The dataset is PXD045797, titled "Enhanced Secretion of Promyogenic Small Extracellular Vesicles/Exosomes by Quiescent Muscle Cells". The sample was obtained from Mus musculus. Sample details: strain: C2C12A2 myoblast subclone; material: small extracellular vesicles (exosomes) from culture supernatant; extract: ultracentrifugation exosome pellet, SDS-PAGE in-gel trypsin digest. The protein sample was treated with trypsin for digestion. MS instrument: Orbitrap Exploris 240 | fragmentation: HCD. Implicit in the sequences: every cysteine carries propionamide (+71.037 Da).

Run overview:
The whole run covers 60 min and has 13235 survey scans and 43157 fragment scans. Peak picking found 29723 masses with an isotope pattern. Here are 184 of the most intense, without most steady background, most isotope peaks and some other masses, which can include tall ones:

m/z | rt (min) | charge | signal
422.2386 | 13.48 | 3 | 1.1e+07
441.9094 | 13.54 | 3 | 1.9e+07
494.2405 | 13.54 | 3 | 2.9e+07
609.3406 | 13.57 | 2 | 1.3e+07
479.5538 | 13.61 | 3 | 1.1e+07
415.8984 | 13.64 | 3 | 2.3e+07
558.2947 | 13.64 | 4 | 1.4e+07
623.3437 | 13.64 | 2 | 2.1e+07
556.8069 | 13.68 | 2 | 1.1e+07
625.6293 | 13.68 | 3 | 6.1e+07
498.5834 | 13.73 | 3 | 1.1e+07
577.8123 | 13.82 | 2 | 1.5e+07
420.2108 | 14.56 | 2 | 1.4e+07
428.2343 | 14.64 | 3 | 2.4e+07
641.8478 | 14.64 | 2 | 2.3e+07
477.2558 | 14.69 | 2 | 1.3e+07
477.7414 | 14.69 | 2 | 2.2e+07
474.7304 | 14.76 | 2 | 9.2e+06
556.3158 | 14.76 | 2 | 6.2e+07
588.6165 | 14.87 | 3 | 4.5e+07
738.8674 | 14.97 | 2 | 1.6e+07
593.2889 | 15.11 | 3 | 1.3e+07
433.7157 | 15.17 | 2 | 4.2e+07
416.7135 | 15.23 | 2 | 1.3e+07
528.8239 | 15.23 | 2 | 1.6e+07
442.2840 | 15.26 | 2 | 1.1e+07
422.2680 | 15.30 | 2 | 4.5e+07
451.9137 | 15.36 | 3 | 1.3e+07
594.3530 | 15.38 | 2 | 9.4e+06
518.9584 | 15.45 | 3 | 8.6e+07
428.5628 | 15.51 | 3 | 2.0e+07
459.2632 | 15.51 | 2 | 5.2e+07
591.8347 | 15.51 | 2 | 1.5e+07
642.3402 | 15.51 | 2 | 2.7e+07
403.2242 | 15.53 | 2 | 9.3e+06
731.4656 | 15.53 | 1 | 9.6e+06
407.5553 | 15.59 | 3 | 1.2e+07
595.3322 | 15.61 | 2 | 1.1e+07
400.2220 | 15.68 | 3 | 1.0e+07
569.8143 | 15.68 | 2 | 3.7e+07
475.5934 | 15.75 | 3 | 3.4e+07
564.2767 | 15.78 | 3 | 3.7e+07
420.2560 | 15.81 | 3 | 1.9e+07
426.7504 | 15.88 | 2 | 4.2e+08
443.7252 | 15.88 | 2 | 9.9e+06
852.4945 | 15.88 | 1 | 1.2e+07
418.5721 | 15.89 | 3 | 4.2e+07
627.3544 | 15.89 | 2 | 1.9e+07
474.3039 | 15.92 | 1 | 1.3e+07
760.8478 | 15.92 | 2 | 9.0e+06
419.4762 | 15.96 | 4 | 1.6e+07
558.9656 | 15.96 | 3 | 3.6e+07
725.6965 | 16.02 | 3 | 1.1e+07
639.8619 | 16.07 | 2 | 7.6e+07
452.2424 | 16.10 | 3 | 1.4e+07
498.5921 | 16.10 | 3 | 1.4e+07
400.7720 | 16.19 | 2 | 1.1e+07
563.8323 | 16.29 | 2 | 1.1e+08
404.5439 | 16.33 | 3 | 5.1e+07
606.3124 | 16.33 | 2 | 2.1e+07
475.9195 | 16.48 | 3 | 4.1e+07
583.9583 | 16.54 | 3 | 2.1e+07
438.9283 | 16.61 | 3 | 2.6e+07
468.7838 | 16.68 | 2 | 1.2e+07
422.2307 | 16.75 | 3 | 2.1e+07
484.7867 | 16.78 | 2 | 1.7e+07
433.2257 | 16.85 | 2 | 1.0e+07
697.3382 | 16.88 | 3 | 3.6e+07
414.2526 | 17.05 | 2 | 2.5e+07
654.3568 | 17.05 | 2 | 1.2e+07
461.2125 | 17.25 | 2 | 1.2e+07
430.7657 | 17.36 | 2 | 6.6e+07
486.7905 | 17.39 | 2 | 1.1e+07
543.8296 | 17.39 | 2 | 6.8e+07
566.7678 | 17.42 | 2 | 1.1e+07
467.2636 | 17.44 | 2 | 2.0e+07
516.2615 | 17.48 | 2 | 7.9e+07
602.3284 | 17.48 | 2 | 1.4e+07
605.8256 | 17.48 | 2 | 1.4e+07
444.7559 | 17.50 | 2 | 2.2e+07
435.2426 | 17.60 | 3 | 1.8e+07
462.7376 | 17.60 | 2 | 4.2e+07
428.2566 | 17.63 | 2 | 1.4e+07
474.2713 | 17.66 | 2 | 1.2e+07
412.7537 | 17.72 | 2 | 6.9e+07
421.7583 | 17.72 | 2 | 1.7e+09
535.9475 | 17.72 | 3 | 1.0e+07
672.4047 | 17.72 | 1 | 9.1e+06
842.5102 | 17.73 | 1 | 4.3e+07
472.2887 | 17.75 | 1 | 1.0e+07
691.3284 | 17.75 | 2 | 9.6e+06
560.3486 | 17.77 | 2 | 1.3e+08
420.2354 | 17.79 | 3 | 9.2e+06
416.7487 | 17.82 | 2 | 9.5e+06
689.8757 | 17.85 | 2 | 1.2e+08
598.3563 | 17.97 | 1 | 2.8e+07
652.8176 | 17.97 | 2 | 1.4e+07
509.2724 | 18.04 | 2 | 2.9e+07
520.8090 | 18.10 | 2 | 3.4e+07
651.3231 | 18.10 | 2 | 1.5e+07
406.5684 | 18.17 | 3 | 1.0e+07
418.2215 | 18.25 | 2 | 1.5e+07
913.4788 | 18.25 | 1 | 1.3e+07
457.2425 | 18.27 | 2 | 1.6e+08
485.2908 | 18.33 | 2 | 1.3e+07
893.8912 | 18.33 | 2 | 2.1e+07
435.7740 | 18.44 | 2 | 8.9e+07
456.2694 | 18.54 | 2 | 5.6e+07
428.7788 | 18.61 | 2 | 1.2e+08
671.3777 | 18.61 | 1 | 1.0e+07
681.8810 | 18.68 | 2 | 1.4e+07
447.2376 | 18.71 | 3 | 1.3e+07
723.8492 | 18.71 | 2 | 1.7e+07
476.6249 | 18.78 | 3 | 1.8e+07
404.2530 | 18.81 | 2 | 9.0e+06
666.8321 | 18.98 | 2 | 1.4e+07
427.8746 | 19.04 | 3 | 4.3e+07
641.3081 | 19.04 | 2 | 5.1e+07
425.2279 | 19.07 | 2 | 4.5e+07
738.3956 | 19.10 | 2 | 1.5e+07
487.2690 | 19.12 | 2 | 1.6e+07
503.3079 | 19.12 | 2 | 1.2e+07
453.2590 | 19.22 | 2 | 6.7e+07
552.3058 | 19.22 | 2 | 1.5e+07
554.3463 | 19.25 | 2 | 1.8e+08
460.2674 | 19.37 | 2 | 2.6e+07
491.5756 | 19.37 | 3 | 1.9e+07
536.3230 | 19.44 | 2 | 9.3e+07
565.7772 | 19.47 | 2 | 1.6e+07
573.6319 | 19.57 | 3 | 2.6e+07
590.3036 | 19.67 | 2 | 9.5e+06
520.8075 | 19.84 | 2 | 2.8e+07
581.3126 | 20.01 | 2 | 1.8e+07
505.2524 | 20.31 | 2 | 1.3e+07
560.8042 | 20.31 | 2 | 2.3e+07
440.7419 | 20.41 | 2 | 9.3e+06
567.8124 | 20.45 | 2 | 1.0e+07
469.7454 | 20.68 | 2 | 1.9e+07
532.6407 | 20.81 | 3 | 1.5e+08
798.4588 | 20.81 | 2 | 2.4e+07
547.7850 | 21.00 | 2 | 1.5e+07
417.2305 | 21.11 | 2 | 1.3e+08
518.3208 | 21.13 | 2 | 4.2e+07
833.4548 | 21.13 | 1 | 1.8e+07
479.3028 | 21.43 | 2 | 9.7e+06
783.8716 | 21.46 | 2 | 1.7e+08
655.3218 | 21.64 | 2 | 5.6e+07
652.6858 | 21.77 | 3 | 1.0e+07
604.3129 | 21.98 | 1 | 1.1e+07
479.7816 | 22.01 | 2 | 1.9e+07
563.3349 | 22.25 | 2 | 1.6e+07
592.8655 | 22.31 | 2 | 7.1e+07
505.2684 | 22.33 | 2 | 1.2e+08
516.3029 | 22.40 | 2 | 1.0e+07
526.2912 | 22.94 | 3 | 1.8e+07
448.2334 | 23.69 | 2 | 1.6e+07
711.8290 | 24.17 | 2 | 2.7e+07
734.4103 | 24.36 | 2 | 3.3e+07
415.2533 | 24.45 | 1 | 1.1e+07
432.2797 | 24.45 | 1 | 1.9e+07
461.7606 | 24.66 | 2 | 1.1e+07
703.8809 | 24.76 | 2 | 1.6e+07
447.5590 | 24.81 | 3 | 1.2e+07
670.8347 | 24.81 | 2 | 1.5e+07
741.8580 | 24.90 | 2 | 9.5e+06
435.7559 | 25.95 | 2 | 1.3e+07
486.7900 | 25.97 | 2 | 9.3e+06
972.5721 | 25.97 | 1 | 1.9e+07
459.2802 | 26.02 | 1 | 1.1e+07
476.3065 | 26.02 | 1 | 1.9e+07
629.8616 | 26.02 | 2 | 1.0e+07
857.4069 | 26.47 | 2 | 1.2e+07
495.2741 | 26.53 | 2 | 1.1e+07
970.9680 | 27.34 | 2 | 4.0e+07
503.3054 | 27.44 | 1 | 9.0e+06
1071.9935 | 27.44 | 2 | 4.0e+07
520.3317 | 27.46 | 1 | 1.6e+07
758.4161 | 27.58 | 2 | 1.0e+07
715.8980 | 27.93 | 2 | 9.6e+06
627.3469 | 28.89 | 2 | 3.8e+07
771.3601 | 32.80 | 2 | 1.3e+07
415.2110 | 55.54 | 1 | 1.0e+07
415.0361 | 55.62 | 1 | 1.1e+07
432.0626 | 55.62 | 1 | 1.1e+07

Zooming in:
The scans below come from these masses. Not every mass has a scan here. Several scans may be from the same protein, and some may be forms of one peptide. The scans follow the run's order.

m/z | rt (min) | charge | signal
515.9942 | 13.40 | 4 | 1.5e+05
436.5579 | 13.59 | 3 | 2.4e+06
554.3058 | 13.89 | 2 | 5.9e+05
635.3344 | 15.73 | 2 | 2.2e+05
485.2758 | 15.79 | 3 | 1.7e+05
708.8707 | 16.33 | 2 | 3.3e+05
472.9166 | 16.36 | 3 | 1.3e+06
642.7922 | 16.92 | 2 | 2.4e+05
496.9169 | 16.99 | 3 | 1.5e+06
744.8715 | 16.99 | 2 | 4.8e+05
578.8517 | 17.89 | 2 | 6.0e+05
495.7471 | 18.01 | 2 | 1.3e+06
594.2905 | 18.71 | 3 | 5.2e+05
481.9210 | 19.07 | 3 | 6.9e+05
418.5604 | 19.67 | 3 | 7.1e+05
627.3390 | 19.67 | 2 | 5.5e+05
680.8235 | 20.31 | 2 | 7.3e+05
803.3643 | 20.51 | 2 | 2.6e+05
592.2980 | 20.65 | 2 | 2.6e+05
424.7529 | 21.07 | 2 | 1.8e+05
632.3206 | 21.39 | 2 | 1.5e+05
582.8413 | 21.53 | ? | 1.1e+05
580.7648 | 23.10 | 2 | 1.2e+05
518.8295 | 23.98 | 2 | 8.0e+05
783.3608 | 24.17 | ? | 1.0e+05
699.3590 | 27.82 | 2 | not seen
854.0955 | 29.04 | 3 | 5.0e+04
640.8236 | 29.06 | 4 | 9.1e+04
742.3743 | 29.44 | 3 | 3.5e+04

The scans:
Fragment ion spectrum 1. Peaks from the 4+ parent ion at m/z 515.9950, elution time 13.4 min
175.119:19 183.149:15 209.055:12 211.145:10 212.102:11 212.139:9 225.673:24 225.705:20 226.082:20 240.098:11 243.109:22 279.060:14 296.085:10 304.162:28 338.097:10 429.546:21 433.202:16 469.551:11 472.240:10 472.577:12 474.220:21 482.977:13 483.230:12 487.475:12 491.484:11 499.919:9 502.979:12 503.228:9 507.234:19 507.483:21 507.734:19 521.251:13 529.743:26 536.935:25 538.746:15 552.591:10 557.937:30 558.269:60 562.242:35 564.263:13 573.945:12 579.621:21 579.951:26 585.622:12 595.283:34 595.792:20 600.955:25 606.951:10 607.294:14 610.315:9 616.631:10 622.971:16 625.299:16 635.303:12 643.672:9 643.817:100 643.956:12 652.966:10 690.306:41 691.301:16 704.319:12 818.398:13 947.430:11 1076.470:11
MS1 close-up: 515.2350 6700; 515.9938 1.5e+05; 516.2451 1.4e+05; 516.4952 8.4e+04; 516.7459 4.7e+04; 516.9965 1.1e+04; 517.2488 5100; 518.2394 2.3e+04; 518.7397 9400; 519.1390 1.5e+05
Assigned peaks: 175.119 y1, 183.149 PL-CO internal, 211.145 PL internal, 226.082 b2-NH3, 243.109 b2, 304.162 y2, 429.546 y10^3, 433.202 y3, 472.240 y11^3, 472.577 y11^3 isotope, 474.220 y7^2, 521.251 y12^3, 529.743 y8-H2O^2, 538.746 y8^2, 562.242 y4, 595.283 y9^2, 606.951 y14^3, 635.303 y10-NH3^2, 643.817 y10^2, 690.306 y5, 818.398 y6, 947.430 y7, 1076.470 y8
Proposed peptides:
* NQEQM(ox)KPLEEKQEEER [99%]
Source protein: 26S proteasome regulatory subunit 4 (Psmc1, P62192)

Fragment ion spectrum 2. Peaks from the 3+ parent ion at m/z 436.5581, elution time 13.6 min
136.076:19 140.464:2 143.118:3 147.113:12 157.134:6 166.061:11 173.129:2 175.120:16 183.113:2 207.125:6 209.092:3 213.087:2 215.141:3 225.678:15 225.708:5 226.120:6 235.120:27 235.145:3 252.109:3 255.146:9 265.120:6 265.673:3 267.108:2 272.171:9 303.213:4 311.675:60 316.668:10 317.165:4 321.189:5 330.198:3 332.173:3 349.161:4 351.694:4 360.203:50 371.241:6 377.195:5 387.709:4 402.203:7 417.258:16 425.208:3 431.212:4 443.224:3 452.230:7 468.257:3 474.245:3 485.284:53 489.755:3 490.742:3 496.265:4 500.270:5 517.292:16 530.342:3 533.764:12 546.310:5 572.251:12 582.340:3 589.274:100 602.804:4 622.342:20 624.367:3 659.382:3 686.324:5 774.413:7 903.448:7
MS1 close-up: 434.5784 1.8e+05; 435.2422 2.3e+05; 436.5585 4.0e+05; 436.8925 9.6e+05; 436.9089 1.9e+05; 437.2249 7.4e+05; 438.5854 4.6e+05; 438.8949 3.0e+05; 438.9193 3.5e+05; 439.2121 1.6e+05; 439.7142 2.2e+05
Assigned peaks: 136.076 imm(Y), 175.120 y1, 207.125 PH-CO internal, 213.087 PD internal, 235.120 PH internal, 252.109 HN internal, 255.146 y2-NH3, 272.171 y2, 311.675 y5^2, 349.161 PHN internal, 351.694 y6-NH3^2, 360.203 y6^2, 371.241 y3, 377.195 b3, 468.257 y4-NH3, 474.245 b4, 485.284 y4, 572.251 b5-NH3, 589.274 b5, 622.342 y5, 686.324 b6
Proposed peptides:
* RGYPDPHNVPR [99%]
Source protein: Nidogen-1 (Nid1, P10493)
Apparently also in the isolation window: NKYEDEINKR (3+), giving 303.213 y2, 417.258 y3, 530.342 y4, 659.382 y5, 774.413 y6

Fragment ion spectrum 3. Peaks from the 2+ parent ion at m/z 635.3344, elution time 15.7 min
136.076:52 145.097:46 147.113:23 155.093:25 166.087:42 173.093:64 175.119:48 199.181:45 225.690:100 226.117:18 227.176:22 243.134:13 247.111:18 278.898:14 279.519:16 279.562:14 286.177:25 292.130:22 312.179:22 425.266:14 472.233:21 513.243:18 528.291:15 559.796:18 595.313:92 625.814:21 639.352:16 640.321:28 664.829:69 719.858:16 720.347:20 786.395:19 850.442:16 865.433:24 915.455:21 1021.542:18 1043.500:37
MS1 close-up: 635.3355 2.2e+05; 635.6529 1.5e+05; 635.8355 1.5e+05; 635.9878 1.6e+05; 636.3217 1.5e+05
Assigned peaks: 175.119 y1, 199.181 a2, 227.176 b2, 312.179 y2, 425.266 y3, 513.243 y8-H2O^2, 786.395 y6, 1043.500 y8
Proposed peptides:
* ILEQM(ox)DVIHR [99%]
Source protein: Dipeptidase 1 (Dpep1, P31428)

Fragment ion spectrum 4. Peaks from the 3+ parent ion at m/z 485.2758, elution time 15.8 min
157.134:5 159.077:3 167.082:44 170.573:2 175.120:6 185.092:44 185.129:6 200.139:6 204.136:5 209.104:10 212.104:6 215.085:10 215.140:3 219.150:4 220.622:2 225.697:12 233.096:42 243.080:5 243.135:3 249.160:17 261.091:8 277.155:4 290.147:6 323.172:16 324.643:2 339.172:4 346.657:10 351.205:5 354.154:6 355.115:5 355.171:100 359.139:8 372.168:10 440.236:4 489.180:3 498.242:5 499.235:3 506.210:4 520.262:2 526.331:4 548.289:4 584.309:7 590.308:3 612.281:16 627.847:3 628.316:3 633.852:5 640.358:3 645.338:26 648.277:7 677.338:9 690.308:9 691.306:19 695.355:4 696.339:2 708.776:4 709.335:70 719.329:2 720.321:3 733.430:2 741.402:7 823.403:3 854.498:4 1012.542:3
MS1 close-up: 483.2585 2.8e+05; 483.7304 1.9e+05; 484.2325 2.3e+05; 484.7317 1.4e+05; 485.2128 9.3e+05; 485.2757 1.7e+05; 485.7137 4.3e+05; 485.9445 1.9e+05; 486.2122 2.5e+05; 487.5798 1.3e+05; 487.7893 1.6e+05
Assigned peaks: 175.120 y1, 200.139 b2, 220.622 y3^2, 440.236 y3, 627.847 y11^2, 640.358 y5, 741.402 y6, 854.498 y7, 1012.542 y9
Proposed peptides:
* AKIESALTSLHQR [90%]
Source protein: Neuronal pentraxin-1 (Nptx1, Q62443)

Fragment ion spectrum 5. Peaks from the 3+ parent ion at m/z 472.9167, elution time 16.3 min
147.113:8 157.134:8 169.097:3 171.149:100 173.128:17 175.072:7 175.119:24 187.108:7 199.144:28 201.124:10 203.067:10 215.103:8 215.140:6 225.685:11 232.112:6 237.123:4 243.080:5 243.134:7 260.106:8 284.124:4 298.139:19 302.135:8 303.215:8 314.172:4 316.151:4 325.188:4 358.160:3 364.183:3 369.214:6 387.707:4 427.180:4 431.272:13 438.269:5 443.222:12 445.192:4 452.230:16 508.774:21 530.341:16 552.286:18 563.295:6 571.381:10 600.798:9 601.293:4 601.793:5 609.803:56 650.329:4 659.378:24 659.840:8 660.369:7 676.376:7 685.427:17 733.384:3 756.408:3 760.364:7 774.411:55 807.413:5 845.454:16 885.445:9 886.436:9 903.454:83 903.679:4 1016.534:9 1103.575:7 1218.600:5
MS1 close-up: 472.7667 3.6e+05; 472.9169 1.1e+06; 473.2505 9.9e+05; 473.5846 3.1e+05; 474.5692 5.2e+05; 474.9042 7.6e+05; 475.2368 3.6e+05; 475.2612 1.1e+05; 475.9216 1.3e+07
Assigned peaks: 171.149 a2, 173.128 SI-CO internal, 175.072 DS-CO internal, 175.119 y1, 187.108 VD-CO internal, 199.144 b2, 201.124 SI internal, 203.067 DS internal, 215.103 VD internal, 215.140 IE-CO internal, 243.134 IE internal, 284.124 VDS-H2O internal, 298.139 DSI-H2O internal, 302.135 VDS internal, 303.215 y2, 314.172 b3, 316.151 DSI internal, 358.160 IED internal, 387.707 y6^2, 431.272 y3, 443.222 y7-H2O^2, 445.192 DSIE internal, 452.230 y7^2, 508.774 y8^2, 530.341 y4, 552.286 y9^2, 600.798 y10-H2O^2, 601.293 y10-NH3^2, 601.793 y10-NH3^2 isotope, 609.803 y10^2, 650.329 y11-H2O^2, 659.378 y5, 756.408 y6-H2O, 774.411 y6, 885.445 y7-H2O, 886.436 y7-NH3, 903.454 y7, 1016.534 y8, 1103.575 y9, 1218.600 y10
Proposed peptides:
* VVDSIEDEVQKR [99%]
Source protein: Phenylalanine--tRNA ligase alpha subunit (Farsa, Q8C0C7)

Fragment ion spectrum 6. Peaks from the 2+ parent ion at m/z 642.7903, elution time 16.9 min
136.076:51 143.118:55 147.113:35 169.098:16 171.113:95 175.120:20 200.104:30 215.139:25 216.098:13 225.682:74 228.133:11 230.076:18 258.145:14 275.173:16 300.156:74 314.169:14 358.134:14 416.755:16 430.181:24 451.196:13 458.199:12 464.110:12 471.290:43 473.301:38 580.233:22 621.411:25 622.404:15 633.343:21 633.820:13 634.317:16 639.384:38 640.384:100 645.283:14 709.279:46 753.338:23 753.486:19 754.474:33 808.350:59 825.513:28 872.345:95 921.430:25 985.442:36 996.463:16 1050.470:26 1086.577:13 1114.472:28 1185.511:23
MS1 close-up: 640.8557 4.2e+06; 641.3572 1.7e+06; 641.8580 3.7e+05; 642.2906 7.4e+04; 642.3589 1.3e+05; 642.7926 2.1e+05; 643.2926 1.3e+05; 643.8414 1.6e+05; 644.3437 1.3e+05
Assigned peaks: 136.076 imm(Y), 143.118 a2, 171.113 b2, 175.120 y1, 300.156 b3, 314.169 AEL internal, 451.196 y3, 580.233 y4, 645.283 y5-CH4SO, 709.279 y5, 808.350 y6-CH4SO, 872.345 y6, 921.430 y7-CH4SO, 985.442 y7, 1050.470 y8-CH4SO, 1114.472 y8, 1185.511 y9
Proposed peptides:
* VAELYEEEM(ox)R [99%]
Source protein: Desmin (Des, P31001)

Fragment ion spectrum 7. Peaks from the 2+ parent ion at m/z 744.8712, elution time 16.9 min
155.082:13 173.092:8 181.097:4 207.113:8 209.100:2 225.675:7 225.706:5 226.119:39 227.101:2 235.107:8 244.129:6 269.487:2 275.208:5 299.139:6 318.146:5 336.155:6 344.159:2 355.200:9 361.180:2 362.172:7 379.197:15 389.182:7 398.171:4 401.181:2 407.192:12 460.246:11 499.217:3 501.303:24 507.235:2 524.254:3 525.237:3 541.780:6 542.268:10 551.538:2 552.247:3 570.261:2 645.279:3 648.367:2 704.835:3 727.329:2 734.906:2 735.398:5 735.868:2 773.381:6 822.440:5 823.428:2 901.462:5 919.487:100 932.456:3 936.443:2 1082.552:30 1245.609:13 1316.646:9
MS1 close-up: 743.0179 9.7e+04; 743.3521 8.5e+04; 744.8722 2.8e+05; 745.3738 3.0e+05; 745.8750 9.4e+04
Assigned peaks: 155.082 b2-H2O, 173.092 b2, 207.113 AY-CO internal, 226.119 b3-H2O, 227.101 PE internal, 235.107 AY internal, 244.129 b3, 275.208 y2, 318.146 TAY-H2O internal, 336.155 TAY internal, 355.200 PEK internal, 379.197 a4, 389.182 b4-H2O, 398.171 AYY internal, 407.192 b4, 460.246 y8^2, 499.217 TAYY internal, 501.303 y4, 541.780 y9^2, 552.247 b5-H2O, 570.261 b5, 648.367 y5, 735.398 y6, 735.868 p-H2O^2, 822.440 y7, 901.462 y8-H2O, 919.487 y8, 1082.552 y9, 1245.609 y10, 1316.646 y11
Proposed peptides:
* ATAYYPSSFPEKK [99%]
Source protein: Transmembrane protein 119 (Tmem119, Q8R138)

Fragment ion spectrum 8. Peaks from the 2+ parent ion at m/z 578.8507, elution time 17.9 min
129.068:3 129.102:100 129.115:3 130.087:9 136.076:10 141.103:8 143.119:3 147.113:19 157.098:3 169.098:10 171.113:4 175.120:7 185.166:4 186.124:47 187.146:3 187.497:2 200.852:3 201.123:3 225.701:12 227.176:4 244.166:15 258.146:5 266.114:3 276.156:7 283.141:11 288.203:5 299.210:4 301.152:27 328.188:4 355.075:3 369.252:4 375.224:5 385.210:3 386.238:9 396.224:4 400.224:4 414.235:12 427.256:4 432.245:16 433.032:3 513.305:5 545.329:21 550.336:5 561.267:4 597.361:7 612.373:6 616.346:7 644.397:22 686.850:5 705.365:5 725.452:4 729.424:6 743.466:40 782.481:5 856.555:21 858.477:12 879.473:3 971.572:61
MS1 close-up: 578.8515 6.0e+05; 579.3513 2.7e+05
Assigned peaks: 129.102 y1-H2O, 130.087 y1-NH3, 143.119 LG-CO internal, 147.113 y1, 157.098 GV internal, 169.098 b2-NH3, 171.113 LG internal, 186.124 b2, 258.146 y2-H2O, 276.156 y2, 283.141 b3-H2O, 301.152 b3, 328.188 DIV internal, 369.252 VVLG internal, 375.224 y3, 386.238 a4, 396.224 b4-H2O, 414.235 b4, 427.256 DIVV internal, 432.245 y4, 513.305 b5, 545.329 y5, 550.336 y10^2, 612.373 b6, 644.397 y6, 725.452 b7, 743.466 y7, 782.481 b8, 856.555 y8, 971.572 y9
Proposed peptides:
* GKDIVVLGVEK [99%]
Source protein: Proteasome subunit alpha type-7 (Psma7, Q9Z2U0)

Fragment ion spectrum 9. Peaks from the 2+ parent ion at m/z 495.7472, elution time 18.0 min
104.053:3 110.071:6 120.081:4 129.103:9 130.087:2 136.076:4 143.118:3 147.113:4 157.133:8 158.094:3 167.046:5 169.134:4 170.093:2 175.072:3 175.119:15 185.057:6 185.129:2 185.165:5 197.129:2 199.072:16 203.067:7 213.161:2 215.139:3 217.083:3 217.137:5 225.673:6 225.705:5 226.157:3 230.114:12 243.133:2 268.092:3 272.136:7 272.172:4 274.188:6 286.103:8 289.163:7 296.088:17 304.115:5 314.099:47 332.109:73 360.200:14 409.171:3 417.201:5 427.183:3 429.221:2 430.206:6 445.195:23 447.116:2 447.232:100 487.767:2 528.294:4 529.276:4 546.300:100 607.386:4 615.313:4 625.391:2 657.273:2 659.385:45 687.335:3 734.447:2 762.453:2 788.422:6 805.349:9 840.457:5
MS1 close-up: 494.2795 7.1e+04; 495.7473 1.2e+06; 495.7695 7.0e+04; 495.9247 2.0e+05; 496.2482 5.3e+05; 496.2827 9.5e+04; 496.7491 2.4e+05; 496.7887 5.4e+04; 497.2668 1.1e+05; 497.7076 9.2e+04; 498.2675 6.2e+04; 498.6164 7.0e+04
Assigned peaks: 158.094 y1-NH3, 175.072 a2, 175.119 y1, 185.057 b2-H2O, 185.165 LV-CO internal, 199.072 SE-H2O internal, 203.067 b2, 213.161 LV internal, 215.139 EL-CO internal, 217.083 SE internal, 243.133 EL internal, 272.136 y2-NH3, 289.163 y2, 304.115 a3, 314.099 b3-H2O, 332.109 b3, 360.200 y3, 417.201 a4, 427.183 b4-H2O, 429.221 y4-H2O, 430.206 y4-NH3, 445.195 b4, 447.232 y4, 528.294 y5-H2O, 529.276 y5-NH3, 546.300 y5, 659.385 y6, 788.422 y7
Proposed peptides:
* (fo)-SSELVSANR [90%]

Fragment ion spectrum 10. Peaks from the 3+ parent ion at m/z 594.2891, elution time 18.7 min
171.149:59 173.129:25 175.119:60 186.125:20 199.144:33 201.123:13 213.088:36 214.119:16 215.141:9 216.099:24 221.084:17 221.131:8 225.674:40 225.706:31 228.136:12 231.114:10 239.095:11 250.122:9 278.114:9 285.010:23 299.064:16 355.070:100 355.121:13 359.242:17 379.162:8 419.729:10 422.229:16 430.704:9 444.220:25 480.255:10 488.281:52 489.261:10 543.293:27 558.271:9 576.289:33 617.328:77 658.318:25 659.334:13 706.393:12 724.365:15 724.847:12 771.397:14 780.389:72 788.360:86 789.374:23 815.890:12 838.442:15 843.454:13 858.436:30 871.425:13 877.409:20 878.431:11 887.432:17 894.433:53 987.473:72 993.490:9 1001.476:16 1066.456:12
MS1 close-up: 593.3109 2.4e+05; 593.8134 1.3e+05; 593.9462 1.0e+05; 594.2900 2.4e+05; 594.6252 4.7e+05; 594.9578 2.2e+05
Assigned peaks: 175.119 y1, 359.242 y3, 444.220 b8^2, 488.281 y4, 558.271 b5-H2O, 576.289 b5, 617.328 y5, 724.365 b7-CH4SO, 780.389 y6, 788.360 b7, 877.409 y7-NH3, 887.432 b8, 894.433 y7, 993.490 y8, 1001.476 b9
Proposed peptides:
* KM(ox)NVSPDVNYEELAR [99%]
Source protein: 26S proteasome regulatory subunit 6A (Psmc3, O88685)
Apparently also in the isolation window: VVESLDVGPDR (2+), giving 199.144 b2, 543.293 y5, 658.318 y6, 771.397 y7, 858.436 y8, 987.473 y9

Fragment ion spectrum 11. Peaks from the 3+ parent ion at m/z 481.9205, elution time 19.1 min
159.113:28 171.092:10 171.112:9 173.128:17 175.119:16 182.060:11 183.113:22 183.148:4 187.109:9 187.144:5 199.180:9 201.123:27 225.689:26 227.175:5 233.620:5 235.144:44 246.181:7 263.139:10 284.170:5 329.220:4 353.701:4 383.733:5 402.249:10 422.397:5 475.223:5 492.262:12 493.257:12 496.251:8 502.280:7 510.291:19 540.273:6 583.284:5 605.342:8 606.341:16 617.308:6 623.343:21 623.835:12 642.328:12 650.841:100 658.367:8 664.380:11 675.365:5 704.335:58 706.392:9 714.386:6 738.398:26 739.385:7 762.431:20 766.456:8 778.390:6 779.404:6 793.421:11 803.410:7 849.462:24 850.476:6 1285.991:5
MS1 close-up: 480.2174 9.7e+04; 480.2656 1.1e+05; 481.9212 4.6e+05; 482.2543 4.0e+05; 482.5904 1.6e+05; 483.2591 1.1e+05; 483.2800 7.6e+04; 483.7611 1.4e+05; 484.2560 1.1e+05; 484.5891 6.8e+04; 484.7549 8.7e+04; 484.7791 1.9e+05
Assigned peaks: none
Proposed peptides: not identified

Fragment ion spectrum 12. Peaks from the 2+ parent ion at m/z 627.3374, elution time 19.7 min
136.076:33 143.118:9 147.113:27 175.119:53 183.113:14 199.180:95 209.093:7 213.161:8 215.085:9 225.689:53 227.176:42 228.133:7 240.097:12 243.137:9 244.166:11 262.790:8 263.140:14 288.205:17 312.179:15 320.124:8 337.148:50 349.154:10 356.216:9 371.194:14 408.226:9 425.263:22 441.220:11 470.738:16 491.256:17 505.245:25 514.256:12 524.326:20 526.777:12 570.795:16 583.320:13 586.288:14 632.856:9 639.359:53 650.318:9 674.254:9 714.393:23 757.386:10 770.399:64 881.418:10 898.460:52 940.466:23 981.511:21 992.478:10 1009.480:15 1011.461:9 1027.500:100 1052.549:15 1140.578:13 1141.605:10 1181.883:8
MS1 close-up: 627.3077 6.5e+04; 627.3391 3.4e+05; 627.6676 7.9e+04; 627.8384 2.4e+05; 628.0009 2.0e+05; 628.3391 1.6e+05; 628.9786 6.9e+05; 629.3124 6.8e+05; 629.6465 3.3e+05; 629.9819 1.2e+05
Relative to scan 3, this peptide measures about 15.99 Da lighter. The peaks in common include that scan's b2, y1, y2 and y3. Moved by the same mass: that scan's y6 to 770.399, y8 to 1027.500.
Assigned peaks: 175.119 y1, 199.180 a2, 213.161 VI internal, 227.176 b2, 312.179 y2, 356.216 b3, 371.194 LEQ internal, 425.263 y3, 441.220 y7-NH3^2, 505.245 y8-H2O^2, 514.256 y8^2, 524.326 y4, 570.795 y9^2, 639.359 y5, 770.399 y6, 898.460 y7, 1009.480 y8-H2O, 1027.500 y8, 1140.578 y9
Proposed peptides:
* ILEQMDVIHR [99%]
Source protein: Dipeptidase 1 (Dpep1, P31428)

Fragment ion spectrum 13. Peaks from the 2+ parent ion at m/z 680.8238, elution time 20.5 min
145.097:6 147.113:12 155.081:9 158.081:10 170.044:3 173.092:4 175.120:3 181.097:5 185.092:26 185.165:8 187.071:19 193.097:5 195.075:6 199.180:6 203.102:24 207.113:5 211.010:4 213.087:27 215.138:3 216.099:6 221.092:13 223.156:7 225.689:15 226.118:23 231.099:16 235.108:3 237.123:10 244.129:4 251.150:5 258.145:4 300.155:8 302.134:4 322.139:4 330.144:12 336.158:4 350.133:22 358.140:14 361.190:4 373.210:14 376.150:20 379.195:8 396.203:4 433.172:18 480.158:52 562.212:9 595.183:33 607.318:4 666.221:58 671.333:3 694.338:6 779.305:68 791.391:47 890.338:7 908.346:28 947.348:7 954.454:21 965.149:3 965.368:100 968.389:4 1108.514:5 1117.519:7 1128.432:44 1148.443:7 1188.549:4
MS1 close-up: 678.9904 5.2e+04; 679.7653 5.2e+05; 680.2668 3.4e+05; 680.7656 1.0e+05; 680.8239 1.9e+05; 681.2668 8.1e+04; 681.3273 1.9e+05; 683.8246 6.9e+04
Relative to scan 7, this peptide measures about 128.09 Da lighter. Recurring here: scan 7's b2 and b3. Shifted by that mass: scan 7's y2 to 147.113 (y1 here), y4 to 373.210 (y3 here), y6 to 607.318 (y5 here), y7 to 694.338 (y6 here), y8 to 791.391 (y7 here).
Assigned peaks: 145.097 a2, 147.113 y1, 155.081 b2-H2O, 173.092 b2, 226.118 b3-H2O, 244.129 b3, 258.145 y2-H2O, 373.210 y3, 396.203 y7^2, 607.318 y5, 694.338 y6, 791.391 y7, 954.454 y8, 1117.519 y9, 1188.549 y10
Proposed peptides:
* ATAYYPSSFPEK [99%]
Source protein: Transmembrane protein 119 (Tmem119, Q8R138)

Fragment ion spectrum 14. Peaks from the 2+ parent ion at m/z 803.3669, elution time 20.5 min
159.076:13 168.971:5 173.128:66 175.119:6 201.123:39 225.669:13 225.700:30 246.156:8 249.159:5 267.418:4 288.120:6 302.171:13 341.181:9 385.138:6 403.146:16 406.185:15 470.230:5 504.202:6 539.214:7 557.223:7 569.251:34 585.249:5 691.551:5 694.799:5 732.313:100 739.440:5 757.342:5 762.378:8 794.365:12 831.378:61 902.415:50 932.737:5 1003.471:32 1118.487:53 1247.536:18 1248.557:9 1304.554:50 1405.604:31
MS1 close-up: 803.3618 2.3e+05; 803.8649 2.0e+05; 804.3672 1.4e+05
Assigned peaks: 173.128 a2, 175.119 y1, 201.123 b2, 246.156 y2, 288.120 ASE internal, 341.181 b4-H2O, 403.146 ASED internal, 585.249 b6-H2O, 694.799 y12-NH3^2, 794.365 p-H2O^2, 1003.471 y8, 1118.487 y9, 1247.536 y10, 1405.604 y12
Proposed peptides:
* SLASEDSAVYYCAR [90%]
Source protein: ScFv 6H8 protein (scFv 6H8, Q7TQM2)

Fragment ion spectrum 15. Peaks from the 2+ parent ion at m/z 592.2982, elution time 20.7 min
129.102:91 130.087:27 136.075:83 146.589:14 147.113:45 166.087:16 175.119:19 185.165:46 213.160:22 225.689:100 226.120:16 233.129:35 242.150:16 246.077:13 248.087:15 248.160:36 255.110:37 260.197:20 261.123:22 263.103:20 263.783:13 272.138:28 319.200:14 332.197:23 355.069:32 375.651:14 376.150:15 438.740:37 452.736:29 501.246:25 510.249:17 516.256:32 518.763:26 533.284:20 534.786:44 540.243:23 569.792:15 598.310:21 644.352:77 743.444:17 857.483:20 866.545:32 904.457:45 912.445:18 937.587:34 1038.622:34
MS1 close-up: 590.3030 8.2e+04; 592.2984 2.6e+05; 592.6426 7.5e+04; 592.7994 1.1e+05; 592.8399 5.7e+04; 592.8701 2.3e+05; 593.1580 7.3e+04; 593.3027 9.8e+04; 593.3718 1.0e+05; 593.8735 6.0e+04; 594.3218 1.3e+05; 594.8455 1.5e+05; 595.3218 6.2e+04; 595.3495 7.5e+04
Assigned peaks: 136.075 imm(Y), 166.087 y1, 255.110 b2-NH3, 263.103 y2-NH3, 272.138 b2, 452.736 b7^2, 501.246 b8-NH3^2, 516.256 b4, 534.786 y8^2, 540.243 y4, 644.352 b5, 904.457 b7, 912.445 y7
Proposed peptides:
* DRPFKPYNF [99%]
Source protein: Phenylalanine--tRNA ligase alpha subunit (Farsa, Q8C0C7)

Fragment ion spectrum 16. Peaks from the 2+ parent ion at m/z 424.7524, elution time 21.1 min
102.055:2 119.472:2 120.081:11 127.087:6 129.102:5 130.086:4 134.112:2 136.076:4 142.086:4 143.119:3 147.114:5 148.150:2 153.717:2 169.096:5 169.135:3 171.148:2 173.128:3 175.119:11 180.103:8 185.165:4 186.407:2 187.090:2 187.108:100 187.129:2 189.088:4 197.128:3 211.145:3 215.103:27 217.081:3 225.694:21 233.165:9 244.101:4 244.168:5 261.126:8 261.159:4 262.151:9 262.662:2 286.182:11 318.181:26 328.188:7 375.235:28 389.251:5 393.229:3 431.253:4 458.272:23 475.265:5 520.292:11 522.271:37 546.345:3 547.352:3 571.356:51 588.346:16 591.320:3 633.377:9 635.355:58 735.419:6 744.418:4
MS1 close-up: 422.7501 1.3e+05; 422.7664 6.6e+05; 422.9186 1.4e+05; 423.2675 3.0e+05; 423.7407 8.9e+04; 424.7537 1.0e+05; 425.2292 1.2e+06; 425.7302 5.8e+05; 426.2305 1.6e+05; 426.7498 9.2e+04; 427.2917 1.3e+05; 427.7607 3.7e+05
Assigned peaks: 120.081 imm(F), 129.102 y1-H2O, 130.086 y1-NH3, 147.114 y1, 187.108 y2-NH3, 233.165 a2, 261.159 b2, 318.181 b3, 588.346 b6, 735.419 y8
Proposed peptides:
* LFGAKAGGK [40%]
* LFLNSVR [20%]
Source protein: Neuron navigator 3 (Nav3, Q80TN7), if the peptide is right
Apparently also in the isolation window: DVLM(ox)ISR (2+), giving 175.119 y1, 215.103 b2, 262.151 y2, 328.188 b3, 375.235 y3, 522.271 y4, 635.355 y5

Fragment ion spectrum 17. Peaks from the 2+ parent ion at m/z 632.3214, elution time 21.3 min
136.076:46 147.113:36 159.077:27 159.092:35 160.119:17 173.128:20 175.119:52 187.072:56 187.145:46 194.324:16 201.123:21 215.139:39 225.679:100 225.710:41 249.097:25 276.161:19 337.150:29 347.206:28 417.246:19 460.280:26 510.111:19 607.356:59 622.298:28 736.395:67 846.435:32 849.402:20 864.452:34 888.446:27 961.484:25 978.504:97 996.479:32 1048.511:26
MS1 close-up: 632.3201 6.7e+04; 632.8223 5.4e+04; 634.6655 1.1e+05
Assigned peaks: 159.077 a2, 175.119 y1, 187.072 b2, 347.206 y3, 460.280 y4, 607.356 y5, 736.395 y6, 846.435 y7-H2O, 864.452 y7, 961.484 y8-NH3, 978.504 y8
Proposed peptides:
* DAVNQEFLATR [99%]
Source protein: Desmin (Des, P31001)

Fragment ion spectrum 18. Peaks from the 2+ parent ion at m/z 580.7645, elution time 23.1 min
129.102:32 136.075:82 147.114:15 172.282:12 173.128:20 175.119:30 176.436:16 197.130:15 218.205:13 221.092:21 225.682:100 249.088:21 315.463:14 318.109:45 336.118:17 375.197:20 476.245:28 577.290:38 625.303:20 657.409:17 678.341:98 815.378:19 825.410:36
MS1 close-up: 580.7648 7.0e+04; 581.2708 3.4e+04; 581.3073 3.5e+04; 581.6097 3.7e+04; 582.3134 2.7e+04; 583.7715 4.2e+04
Assigned peaks: none
Proposed peptides: none found

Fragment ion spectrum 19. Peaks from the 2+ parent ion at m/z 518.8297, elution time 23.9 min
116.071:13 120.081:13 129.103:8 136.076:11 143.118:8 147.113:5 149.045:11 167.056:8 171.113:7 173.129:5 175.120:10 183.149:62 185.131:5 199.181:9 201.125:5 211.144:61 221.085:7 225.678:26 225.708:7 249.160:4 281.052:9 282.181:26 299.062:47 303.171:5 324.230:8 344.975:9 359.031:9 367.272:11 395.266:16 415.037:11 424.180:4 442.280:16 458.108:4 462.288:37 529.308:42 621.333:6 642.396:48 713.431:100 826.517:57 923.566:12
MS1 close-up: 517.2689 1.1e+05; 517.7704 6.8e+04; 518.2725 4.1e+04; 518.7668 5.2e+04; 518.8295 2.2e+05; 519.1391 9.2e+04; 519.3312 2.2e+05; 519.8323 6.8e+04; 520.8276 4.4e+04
Assigned peaks: 143.118 VA-CO internal, 171.113 VA internal, 173.129 IS-CO internal, 175.120 y1, 183.149 a2, 201.125 IS internal, 211.144 b2, 282.181 PLA internal, 324.230 b3, 367.272 a4, 395.266 b4, 442.280 y4, 462.288 y9^2, 529.308 y5, 642.396 y6, 713.431 y7, 826.517 y8, 923.566 y9
Proposed peptides:
* LPLAISPVAR [99%]
Source protein: Tubulin--tyrosine ligase-like protein 12 (Ttll12, Q3UDE2)

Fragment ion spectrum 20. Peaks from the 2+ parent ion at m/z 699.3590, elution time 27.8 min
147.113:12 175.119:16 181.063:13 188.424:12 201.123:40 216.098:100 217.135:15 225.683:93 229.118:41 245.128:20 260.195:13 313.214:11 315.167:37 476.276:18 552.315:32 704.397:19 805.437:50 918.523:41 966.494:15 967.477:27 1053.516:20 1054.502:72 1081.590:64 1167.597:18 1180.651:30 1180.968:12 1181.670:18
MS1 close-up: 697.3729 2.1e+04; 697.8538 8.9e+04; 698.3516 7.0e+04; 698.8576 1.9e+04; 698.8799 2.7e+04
Assigned peaks: none
Proposed peptides: no reliable match

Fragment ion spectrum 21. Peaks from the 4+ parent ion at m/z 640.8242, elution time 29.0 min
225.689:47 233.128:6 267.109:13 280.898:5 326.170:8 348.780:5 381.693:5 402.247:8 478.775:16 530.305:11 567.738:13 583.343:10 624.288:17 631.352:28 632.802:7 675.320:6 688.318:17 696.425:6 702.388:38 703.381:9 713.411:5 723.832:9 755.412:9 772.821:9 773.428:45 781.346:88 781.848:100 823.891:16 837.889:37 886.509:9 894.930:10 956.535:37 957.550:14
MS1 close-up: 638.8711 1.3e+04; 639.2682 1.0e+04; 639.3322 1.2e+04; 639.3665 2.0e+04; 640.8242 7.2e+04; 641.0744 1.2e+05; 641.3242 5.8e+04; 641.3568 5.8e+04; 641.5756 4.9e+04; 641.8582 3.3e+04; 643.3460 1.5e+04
Assigned peaks: 267.109 b2, 402.247 y3, 530.305 y4, 567.738 b10^2, 624.288 b11^2, 631.352 y5, 688.318 b12^2, 702.388 y6, 703.381 y19^3, 723.832 b13^2, 755.412 y7-H2O, 773.428 y7, 781.346 b14^2, 781.848 b14^2 isotope, 837.889 b15^2, 886.509 y8
Proposed peptides:
* HEEGLDTSHQLQADILAATQNLR [99%]
Source protein: Transmembrane protein 119 (Tmem119, Q8R138)

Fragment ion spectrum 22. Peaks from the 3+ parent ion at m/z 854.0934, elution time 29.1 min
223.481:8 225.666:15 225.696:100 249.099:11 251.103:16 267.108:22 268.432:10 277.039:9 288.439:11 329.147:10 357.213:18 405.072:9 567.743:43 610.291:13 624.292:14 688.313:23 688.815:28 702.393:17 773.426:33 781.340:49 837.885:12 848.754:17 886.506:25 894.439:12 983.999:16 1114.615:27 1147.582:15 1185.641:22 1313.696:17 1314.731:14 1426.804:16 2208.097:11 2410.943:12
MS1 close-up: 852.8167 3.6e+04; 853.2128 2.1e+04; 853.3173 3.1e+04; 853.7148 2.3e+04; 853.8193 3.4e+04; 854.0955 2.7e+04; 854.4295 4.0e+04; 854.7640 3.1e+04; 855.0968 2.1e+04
Same neutral mass as scan 21, in a different charge state and at about the same time. Recurring here: scan 21's b10^2, b11^2, b12^2, b14^2, b15^2, y6, y7 and y8.
Assigned peaks: 249.099 b2-H2O, 267.108 b2, 357.213 LAAT internal, 567.743 b10^2, 624.292 b11^2, 688.313 b12^2, 688.815 b12^2 isotope, 702.393 y6, 773.426 y7, 781.340 b14^2, 837.885 b15^2, 886.506 y8, 894.439 b16^2, 1114.615 y10, 1147.582 y21^2, 1185.641 y11, 1313.696 y12, 1426.804 y13
Proposed peptides:
* HEEGLDTSHQLQADILAATQNLR [90%]
Source protein: Transmembrane protein 119 (Tmem119, Q8R138)

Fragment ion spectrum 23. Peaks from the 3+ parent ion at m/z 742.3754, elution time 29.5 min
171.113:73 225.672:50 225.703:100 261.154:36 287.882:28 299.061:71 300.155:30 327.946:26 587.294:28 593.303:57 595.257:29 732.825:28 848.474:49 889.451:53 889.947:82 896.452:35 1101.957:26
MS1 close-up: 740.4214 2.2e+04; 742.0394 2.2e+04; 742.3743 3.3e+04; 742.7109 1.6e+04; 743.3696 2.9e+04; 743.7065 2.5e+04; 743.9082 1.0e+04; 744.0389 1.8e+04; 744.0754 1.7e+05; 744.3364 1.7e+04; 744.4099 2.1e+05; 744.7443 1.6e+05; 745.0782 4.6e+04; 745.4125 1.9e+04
Assigned peaks: none
Proposed peptides: unknown

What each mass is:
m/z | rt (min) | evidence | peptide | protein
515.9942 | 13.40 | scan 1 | NQEQM(ox)KPLEEKQEEER | Psmc1
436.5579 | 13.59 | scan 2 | RGYPDPHNVPR | Nid1
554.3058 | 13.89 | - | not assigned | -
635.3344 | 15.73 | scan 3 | ILEQM(ox)DVIHR | Dpep1
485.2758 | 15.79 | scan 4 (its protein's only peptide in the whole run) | AKIESALTSLHQR | Nptx1 (rests on one peptide)
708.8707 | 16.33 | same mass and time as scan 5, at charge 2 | VVDSIEDEVQKR | Farsa
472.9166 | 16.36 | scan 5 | VVDSIEDEVQKR | Farsa
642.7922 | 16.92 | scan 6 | VAELYEEEM(ox)R | Des
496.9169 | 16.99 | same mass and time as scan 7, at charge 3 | ATAYYPSSFPEKK | Tmem119
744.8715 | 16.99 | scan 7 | ATAYYPSSFPEKK | Tmem119
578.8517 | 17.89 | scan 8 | GKDIVVLGVEK | Psma7
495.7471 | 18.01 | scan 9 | (fo)-SSELVSANR | -
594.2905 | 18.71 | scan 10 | KM(ox)NVSPDVNYEELAR | Psmc3
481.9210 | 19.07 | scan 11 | not assigned | -
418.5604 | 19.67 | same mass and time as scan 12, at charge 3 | ILEQMDVIHR | Dpep1
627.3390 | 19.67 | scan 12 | ILEQMDVIHR | Dpep1
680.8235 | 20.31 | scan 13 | ATAYYPSSFPEK | Tmem119
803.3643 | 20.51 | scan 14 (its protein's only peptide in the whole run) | SLASEDSAVYYCAR | scFv 6H8 (rests on one peptide)
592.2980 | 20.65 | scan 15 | DRPFKPYNF | Farsa
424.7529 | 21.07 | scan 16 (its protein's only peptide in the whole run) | LFGAKAGGK (only a guess) | Nav3, if the peptide is right (rests on one peptide)
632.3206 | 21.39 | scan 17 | DAVNQEFLATR | Des
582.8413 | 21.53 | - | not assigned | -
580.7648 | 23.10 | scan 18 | not assigned | -
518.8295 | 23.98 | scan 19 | LPLAISPVAR | Ttll12
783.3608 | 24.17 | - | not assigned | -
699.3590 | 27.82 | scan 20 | not assigned | -
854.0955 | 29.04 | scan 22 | HEEGLDTSHQLQADILAATQNLR | Tmem119
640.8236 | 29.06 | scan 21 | HEEGLDTSHQLQADILAATQNLR | Tmem119
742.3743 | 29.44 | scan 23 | not assigned | -

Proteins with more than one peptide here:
- Scans 5 and 15: 2 peptides of Phenylalanine--tRNA ligase alpha subunit (Farsa, Q8C0C7). These scans cover residues 128-139 and 204-212 of its 508 residues.
- Scans 6 and 17: 2 peptides of Desmin (Des, P31001). These scans cover residues 94-104 and 150-159 of its 469 residues.
- Scans 7, 13, 21 and 22: 3 peptides of Transmembrane protein 119 (Tmem119, Q8R138). These scans cover residues 119-131 and 157-179 of its 280 residues.